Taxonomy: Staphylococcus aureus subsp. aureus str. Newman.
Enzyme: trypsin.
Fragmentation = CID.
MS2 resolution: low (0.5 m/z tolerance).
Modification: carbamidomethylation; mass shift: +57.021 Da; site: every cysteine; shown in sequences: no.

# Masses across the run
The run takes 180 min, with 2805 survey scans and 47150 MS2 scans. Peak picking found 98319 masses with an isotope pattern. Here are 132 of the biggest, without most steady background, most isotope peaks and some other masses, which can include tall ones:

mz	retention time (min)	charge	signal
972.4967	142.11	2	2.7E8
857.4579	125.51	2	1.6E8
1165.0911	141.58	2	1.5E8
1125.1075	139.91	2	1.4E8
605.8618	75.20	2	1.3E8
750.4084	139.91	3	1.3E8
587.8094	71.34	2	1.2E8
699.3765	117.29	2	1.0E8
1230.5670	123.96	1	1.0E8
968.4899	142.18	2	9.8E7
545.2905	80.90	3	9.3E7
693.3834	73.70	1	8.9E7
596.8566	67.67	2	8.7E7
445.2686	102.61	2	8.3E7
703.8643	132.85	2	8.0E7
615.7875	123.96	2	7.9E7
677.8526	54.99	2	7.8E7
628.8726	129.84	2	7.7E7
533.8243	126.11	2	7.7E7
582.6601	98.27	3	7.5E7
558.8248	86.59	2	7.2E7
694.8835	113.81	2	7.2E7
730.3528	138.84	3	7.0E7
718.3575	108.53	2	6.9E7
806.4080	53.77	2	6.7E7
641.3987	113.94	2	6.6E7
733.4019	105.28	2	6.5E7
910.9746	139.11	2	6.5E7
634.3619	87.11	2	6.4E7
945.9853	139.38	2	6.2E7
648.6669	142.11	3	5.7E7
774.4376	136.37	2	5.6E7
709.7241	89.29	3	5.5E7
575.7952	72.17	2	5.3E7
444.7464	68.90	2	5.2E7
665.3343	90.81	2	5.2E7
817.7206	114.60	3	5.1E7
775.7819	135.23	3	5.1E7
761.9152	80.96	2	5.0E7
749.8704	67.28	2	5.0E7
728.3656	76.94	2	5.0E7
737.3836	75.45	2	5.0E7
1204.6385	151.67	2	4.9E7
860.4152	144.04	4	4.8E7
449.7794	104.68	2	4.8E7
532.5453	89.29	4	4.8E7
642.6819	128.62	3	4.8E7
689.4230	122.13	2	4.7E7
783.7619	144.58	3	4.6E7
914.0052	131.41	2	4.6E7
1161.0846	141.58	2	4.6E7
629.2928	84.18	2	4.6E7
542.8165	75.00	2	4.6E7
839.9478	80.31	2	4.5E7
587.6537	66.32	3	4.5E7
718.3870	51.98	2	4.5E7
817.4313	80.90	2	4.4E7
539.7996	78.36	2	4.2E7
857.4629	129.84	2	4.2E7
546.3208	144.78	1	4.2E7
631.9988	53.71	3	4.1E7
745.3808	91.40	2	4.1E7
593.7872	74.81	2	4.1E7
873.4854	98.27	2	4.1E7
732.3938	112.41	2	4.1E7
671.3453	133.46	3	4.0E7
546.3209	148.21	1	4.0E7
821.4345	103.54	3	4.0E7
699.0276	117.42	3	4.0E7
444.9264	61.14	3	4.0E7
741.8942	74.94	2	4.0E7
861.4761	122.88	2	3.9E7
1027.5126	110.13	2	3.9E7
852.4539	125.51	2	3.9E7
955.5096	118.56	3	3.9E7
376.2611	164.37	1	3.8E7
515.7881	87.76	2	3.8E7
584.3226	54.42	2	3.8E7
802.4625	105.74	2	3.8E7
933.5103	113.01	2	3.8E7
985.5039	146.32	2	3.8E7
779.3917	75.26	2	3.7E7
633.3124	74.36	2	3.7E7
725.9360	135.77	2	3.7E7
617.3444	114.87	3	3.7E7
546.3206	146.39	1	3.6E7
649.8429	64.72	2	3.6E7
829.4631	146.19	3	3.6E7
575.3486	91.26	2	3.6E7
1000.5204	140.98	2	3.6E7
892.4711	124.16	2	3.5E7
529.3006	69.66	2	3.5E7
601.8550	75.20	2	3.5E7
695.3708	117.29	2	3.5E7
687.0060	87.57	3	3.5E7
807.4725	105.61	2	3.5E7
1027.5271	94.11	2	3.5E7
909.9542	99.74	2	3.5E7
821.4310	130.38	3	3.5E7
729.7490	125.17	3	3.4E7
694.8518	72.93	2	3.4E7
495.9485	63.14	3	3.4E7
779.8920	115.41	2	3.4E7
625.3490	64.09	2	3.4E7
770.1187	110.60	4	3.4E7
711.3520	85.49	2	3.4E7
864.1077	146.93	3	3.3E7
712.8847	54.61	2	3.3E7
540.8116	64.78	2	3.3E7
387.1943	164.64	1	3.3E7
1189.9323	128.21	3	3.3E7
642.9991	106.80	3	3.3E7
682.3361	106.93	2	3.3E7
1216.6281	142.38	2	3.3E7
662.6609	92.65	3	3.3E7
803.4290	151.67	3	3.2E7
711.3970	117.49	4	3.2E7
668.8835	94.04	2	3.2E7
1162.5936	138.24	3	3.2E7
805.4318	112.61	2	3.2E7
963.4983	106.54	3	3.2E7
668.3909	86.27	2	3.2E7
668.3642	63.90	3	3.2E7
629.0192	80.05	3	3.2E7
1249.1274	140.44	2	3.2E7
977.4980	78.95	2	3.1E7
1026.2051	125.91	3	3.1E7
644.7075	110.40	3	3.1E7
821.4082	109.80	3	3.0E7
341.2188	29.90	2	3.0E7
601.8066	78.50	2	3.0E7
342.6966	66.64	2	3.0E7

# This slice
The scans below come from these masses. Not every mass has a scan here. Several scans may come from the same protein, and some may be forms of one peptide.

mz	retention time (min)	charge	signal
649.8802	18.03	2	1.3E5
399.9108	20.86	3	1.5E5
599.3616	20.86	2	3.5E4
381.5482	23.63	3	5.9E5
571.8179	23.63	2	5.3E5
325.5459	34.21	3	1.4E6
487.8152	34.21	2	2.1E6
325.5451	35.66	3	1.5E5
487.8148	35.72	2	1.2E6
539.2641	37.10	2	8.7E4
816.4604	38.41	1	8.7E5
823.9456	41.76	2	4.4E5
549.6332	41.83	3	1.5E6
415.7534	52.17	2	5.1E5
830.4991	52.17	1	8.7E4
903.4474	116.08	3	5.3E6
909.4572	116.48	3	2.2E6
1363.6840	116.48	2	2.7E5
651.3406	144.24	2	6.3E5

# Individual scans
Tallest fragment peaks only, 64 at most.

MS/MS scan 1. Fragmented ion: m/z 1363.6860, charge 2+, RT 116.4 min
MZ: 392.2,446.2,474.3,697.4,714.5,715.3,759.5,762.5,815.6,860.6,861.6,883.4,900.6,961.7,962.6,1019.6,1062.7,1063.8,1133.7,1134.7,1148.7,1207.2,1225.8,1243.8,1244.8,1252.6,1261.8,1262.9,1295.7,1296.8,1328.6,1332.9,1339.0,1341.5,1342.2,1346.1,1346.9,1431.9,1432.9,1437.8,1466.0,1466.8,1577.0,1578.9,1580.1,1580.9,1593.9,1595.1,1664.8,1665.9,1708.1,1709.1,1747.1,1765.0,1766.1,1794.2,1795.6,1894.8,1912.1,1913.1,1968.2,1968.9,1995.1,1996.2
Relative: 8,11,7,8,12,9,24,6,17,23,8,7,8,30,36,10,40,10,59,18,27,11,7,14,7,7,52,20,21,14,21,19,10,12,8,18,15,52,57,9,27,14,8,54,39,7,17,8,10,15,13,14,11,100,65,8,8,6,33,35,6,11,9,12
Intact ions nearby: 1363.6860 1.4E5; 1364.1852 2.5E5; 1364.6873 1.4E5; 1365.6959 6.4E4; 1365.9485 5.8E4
Top hit: SK[+8.0142]GGNYVTFGEFGLQATTTSWITSR[+10.0083] 0.99
Assigned peaks: [(759.5, "y6"), (860.6, "y7 +T"), (961.7, "y8 +T"), (1062.7, "y9 +T"), (1133.7, "y10 +A"), (1261.8, "y11 +Q"), (1431.9, "y13 +GL"), (1578.9, "y14 +F"), (1708.1, "y15 +E"), (1765.0, "y16 +G"), (1912.1, "y17 +F"), (714.5, "b7"), (815.6, "b8 +T"), (962.6, "b9 +F"), (1019.6, "b10 +G"), (1148.7, "b11 +E"), (1295.7, "b12 +F"), (1466.0, "b14 +GL"), (1593.9, "b15 +Q"), (1664.8, "b16 +A"), (1968.2, "b19 +TTT"), (1243.8, "y11-H2O"), (1747.1, "y16-H2O"), (1995.1, "y18-H2O"), (697.4, "b7-NH3"), (1577.0, "b15-NH3"), (861.6, "y7 iso1"), (1063.8, "y9 iso1"), (1134.7, "y10 iso1"), (1262.9, "y11 iso1"), (1296.8, "b12 iso1"), (1432.9, "y13 iso1"), (1466.8, "b14 iso1"), (1580.1, "y14 iso1"), (1595.1, "b15 iso1"), (1709.1, "y15 iso1"), (1766.1, "y16 iso1"), (1913.1, "y17 iso1"), (1996.2, "y18-H2O iso1")]

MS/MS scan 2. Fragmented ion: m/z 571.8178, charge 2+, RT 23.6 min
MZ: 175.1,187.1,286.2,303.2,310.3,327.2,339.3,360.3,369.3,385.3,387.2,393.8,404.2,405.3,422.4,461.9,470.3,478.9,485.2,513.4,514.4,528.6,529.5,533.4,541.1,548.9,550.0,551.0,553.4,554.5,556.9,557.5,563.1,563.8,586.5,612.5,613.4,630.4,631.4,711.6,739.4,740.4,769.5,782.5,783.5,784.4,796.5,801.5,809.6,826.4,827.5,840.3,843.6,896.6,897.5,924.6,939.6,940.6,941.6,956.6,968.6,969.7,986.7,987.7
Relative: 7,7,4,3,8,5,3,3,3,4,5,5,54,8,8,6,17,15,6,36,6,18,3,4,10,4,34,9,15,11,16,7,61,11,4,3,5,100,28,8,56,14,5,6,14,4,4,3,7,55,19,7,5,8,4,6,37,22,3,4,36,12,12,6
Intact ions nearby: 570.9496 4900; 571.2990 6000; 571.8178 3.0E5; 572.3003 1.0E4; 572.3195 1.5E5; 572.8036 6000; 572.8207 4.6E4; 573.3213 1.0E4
Top hit: SVIGRPETQR 0.99
Assigned peaks: [(175.1, "y1 +R"), (303.2, "y2 +Q"), (404.2, "y3 +T"), (533.4, "y4 +E"), (630.4, "y5 +P"), (393.8, "y6²⁺ +R"), (843.6, "y7 +G"), (422.4, "y7²⁺"), (956.6, "y8 +I"), (478.9, "y8²⁺"), (528.6, "y9²⁺ +V"), (187.1, "b2 +SV"), (513.4, "b5 +IGR"), (739.4, "b7 +PE"), (968.6, "b9 +TQ"), (286.2, "y2-NH3"), (387.2, "y3-NH3"), (613.4, "y5-NH3"), (769.5, "y6-NH3"), (826.4, "y7-NH3"), (939.6, "y8-NH3"), (339.3, "b4-H2O"), (563.1, "precursor-H2O²⁺"), (405.3, "y3 iso1"), (514.4, "b5 iso1"), (631.4, "y5 iso1"), (740.4, "b7 iso1"), (827.5, "y7-NH3 iso1"), (940.6, "y8-NH3 iso1"), (969.7, "b9 iso1")]

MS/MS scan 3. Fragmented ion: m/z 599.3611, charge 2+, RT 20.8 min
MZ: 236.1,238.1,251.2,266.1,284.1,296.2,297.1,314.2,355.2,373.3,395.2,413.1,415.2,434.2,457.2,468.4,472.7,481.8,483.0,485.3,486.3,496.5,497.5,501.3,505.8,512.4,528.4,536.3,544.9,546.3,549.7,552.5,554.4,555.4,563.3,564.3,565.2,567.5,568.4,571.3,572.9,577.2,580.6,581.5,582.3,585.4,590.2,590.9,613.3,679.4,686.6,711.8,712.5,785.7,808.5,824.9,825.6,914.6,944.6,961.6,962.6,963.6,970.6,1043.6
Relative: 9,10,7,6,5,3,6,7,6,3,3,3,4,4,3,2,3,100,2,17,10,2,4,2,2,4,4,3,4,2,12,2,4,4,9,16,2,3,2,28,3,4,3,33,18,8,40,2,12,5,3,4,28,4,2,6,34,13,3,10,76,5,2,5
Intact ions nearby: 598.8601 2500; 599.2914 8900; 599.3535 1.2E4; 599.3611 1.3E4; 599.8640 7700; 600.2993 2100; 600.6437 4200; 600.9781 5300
Top hit: VK[+8.0142]HLVTVEEK[+8.0142] 0.99
Assigned peaks: [(284.1, "y2 +EK[+8.0142]"), (512.4, "y4 +VE"), (613.3, "y5 +T"), (712.5, "y6 +V"), (825.6, "y7 +L"), (962.6, "y8 +H"), (481.8, "y8²⁺"), (549.7, "y9²⁺ +K[+8.0142]"), (236.1, "b2 +VK[+8.0142]"), (373.3, "b3 +H"), (486.3, "b4 +L"), (585.4, "b5 +V"), (686.6, "b6 +T"), (785.7, "b7 +V"), (914.6, "b8 +E"), (1043.6, "b9 +E"), (266.1, "y2-H2O"), (395.2, "y3-H2O"), (808.5, "y7-NH3"), (944.6, "y8-H2O"), (355.2, "b3-H2O"), (468.4, "b4-H2O"), (567.5, "b5-H2O"), (590.2, "precursor-H2O²⁺"), (963.6, "y8 iso1")]

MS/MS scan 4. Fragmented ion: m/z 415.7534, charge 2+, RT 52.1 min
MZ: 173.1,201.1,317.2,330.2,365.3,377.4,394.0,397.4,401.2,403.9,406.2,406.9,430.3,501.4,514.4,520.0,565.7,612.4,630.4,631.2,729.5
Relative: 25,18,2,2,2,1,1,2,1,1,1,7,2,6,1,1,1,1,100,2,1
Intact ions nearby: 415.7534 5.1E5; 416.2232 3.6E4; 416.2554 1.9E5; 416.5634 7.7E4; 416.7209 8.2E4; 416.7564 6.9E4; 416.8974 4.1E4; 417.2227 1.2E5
Top hit: TVEALGLK 0.99
Assigned peaks: [(317.2, "y3 +GLK"), (501.4, "y5 +AL"), (630.4, "y6 +E"), (201.1, "b2 +TV"), (330.2, "b3 +E"), (173.1, "a2"), (406.9, "precursor-H2O²⁺")]

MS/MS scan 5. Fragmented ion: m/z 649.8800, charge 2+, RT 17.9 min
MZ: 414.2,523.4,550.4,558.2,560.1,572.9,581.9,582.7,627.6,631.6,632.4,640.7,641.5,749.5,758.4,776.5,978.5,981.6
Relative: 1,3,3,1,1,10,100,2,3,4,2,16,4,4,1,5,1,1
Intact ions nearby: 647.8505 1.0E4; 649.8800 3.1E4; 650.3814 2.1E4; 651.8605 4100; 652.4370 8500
Top hit: SVIGR[+10.0083]PETQR[+10.0083]K[+8.0142] 0.80; or none of these 0.20
Assigned peaks: [(550.4, "y4"), (776.5, "y6 +PE"), (523.4, "b5"), (749.5, "b7 +PE"), (978.5, "b9 +TQ"), (572.9, "b10²⁺ +R[+10.0083]"), (758.4, "y6-H2O"), (981.6, "y8-H2O"), (640.7, "precursor-H2O²⁺")]

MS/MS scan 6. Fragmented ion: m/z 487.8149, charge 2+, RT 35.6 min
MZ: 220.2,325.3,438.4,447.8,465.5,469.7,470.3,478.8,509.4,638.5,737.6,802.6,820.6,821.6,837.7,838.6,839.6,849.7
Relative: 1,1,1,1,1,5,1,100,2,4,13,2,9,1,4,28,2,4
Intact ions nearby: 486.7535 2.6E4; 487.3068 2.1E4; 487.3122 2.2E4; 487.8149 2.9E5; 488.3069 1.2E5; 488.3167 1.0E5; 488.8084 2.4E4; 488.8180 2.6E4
Top hit: K[+8.0142]TVEALGLK[+8.0142] 0.99
Assigned peaks: [(638.5, "y6"), (737.6, "y7 +V"), (838.6, "y8 +T"), (820.6, "b8"), (802.6, "b8-H2O"), (478.8, "precursor-H2O²⁺"), (839.6, "y8 iso1")]

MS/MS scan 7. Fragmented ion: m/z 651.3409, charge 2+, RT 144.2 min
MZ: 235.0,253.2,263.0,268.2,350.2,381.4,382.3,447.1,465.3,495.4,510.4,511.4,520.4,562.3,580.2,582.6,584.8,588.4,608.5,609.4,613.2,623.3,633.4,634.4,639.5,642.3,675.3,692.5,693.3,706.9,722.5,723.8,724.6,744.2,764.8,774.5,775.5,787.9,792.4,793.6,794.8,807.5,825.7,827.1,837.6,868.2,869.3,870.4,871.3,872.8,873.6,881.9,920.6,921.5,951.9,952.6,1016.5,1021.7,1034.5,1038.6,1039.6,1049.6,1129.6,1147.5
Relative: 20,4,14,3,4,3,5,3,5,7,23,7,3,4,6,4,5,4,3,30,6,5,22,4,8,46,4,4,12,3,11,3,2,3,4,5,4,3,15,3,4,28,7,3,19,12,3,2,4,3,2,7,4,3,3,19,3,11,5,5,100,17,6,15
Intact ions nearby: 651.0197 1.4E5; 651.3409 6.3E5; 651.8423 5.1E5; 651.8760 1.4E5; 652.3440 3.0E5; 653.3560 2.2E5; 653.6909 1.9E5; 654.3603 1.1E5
Top hit: DFSDDIVELLK[+8.0142] 0.99
Assigned peaks: [(268.2, "y2 +LK[+8.0142]"), (381.4, "y3 +L"), (510.4, "y4 +E"), (609.4, "y5 +V"), (722.5, "y6 +I"), (837.6, "y7 +D"), (952.6, "y8 +D"), (1039.6, "y9 +S"), (520.4, "y9²⁺"), (263.0, "b2 +DF"), (350.2, "b3 +S"), (465.3, "b4 +D"), (580.2, "b5 +D"), (693.3, "b6 +I"), (792.4, "b7 +V"), (1034.5, "b9 +EL"), (1147.5, "b10 +L"), (447.1, "b4-H2O"), (562.3, "b5-H2O"), (675.3, "b6-H2O"), (1016.5, "b9-H2O"), (1129.6, "b10-H2O"), (235.0, "a2"), (642.3, "precursor-H2O²⁺"), (511.4, "y4 iso1")]

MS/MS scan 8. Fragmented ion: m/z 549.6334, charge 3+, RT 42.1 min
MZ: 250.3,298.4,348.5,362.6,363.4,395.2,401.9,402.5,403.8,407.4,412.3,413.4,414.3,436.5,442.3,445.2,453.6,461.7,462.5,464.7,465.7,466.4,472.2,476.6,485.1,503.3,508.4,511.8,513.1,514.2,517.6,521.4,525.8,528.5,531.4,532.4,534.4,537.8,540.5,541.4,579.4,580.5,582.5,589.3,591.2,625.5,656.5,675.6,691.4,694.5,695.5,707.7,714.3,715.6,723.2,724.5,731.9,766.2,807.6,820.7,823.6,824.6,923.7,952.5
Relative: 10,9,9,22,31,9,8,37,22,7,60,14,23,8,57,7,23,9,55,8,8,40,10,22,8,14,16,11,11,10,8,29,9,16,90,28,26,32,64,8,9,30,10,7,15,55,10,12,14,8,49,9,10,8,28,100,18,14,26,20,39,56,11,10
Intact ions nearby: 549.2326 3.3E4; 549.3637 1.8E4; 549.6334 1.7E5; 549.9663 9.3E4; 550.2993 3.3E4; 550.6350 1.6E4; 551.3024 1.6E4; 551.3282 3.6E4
Top hit: K[+8.0142]TNSSVVVEDNPAIR[+10.0083] 0.99
Assigned peaks: [(298.4, "y2 +IR[+10.0083]"), (466.4, "y4 +PA"), (580.5, "y5 +N"), (695.5, "y6 +D"), (348.5, "y6²⁺"), (824.6, "y7 +E"), (923.7, "y8 +V"), (462.5, "y8²⁺"), (625.5, "b6"), (724.5, "b7 +V"), (823.6, "b8 +V"), (412.3, "b8²⁺"), (952.5, "b9 +E"), (534.4, "b10²⁺ +D"), (675.6, "b13²⁺ +NPA"), (731.9, "b14²⁺ +I"), (582.5, "b11-H2O²⁺")]

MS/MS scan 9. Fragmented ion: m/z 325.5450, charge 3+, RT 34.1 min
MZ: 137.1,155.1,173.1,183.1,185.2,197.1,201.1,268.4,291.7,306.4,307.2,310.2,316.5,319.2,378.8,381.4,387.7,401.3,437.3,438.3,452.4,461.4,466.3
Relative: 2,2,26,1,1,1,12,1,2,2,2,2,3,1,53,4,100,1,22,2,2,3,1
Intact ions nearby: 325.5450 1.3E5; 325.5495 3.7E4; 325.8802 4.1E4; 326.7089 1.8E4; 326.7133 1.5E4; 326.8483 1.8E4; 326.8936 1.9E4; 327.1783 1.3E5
Top hit: TVEALGLK[+8.0142]K[+8.0142] 0.98
Assigned peaks: [(155.1, "y1 +K[+8.0142]"), (461.4, "y4 +GLK[+8.0142]"), (387.7, "y7²⁺ +EAL"), (437.3, "y8²⁺ +V"), (378.8, "y7-H2O²⁺"), (173.1, "a2"), (201.1, "b2 or b4²⁺")]

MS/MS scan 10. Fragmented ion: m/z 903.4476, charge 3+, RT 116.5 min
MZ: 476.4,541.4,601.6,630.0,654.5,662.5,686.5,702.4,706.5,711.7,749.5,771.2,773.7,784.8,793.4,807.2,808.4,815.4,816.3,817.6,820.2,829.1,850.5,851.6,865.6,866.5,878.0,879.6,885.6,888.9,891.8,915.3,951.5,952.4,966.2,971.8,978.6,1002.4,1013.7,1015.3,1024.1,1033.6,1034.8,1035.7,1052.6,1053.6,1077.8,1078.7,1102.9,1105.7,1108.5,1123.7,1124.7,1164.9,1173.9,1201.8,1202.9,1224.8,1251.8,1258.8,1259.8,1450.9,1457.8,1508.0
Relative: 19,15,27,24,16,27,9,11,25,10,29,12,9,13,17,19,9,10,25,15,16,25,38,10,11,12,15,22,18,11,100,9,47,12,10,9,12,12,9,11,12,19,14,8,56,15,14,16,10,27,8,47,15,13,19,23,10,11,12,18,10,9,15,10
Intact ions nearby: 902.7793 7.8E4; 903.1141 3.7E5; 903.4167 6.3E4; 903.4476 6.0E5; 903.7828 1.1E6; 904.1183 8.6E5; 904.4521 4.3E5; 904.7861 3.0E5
Top hit: SKGGNYVTFGEFGLQATTTSWITSR 0.99
Assigned peaks: [(476.4, "y4"), (662.5, "y5 +W"), (749.5, "y6 +S"), (850.5, "y7 +T"), (1052.6, "y9 +TT"), (1123.7, "y10 +A"), (1251.8, "y11 +Q"), (711.7, "y13²⁺ +GL"), (878.0, "y16²⁺ +GEF"), (1002.4, "y18²⁺ +TF"), (706.5, "b7"), (1457.8, "b14"), (793.4, "b15²⁺ +Q"), (829.1, "b16²⁺ +A"), (879.6, "b17²⁺ +T"), (1024.1, "b20²⁺ +TTS"), (1173.9, "b22²⁺ +WI"), (1258.8, "b24-H2O²⁺"), (951.5, "y17²⁺ or y8"), (851.6, "y7 iso1"), (1053.6, "y9 iso1"), (1124.7, "y10 iso1")]

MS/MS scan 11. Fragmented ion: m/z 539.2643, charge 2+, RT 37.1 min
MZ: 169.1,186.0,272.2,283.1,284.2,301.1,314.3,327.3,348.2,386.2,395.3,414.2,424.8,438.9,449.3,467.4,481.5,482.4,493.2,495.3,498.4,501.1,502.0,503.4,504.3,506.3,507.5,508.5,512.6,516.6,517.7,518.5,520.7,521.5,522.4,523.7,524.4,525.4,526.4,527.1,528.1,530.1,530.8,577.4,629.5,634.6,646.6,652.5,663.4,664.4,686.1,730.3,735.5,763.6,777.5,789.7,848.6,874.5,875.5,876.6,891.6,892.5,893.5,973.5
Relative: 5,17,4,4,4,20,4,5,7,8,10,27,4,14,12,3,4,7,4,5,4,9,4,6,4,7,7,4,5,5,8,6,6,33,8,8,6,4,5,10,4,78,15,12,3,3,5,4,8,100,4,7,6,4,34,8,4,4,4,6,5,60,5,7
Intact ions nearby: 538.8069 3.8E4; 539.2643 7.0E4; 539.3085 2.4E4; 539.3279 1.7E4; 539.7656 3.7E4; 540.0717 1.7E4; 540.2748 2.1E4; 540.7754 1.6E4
Top hit: NADISQTYR[+10.0083] 0.99
Assigned peaks: [(348.2, "y2 +YR[+10.0083]"), (449.3, "y3 +T"), (577.4, "y4 +Q"), (664.4, "y5 +S"), (777.5, "y6 +I"), (892.5, "y7 +D"), (186.0, "b2 +NA"), (301.1, "b3 +D"), (414.2, "b4 +I"), (501.1, "b5 +S"), (629.5, "b6 +Q"), (730.3, "b7 +T"), (874.5, "y7-H2O"), (169.1, "b2-NH3"), (283.1, "b3-H2O"), (530.1, "precursor-H2O²⁺")]

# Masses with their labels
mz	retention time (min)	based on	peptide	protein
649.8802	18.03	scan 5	SVIGR[+10.0083]PETQR[+10.0083]K[+8.0142] (uncertain)	rpmD, if the peptide is right
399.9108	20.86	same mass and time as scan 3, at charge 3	VK[+8.0142]HLVTVEEK[+8.0142]	rpmD
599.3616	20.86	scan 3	VK[+8.0142]HLVTVEEK[+8.0142]	rpmD
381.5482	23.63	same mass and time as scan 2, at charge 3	SVIGRPETQR	rpmD
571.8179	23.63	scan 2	SVIGRPETQR	rpmD
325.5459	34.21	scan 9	TVEALGLK[+8.0142]K[+8.0142]	rpmD
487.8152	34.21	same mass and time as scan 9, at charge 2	TVEALGLK[+8.0142]K[+8.0142]	rpmD
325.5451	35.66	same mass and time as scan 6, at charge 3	K[+8.0142]TVEALGLK[+8.0142]	rpmD
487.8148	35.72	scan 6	K[+8.0142]TVEALGLK[+8.0142]	rpmD
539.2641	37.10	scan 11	NADISQTYR[+10.0083]	Hydrolase (A0A0H3K7C3)
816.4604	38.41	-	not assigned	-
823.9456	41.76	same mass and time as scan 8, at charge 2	K[+8.0142]TNSSVVVEDNPAIR[+10.0083]	rpmD
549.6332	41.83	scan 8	K[+8.0142]TNSSVVVEDNPAIR[+10.0083]	rpmD
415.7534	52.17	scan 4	TVEALGLK	rpmD
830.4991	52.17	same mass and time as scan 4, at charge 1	TVEALGLK	rpmD
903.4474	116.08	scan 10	SKGGNYVTFGEFGLQATTTSWITSR	rplP
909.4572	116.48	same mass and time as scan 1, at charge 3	SK[+8.0142]GGNYVTFGEFGLQATTTSWITSR[+10.0083]	rplP
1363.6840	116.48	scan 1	SK[+8.0142]GGNYVTFGEFGLQATTTSWITSR[+10.0083]	rplP
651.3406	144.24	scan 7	DFSDDIVELLK[+8.0142]	Hydrolase (A0A0H3K7C3)

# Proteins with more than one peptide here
- Scans 2, 3, 4, 6, 8 and 9: 6 peptides of Large ribosomal subunit protein uL30 (rpmD, A6QJ74). These scans cover residues 11-44 and 50-59 of its 59 residues. Scan 5 may belong here too.
- Scans 7 and 11: 2 peptides of Hydrolase (NWMN_0584, A0A0H3K7C3). These scans cover residues 70-80 and 189-197 of its 266 residues.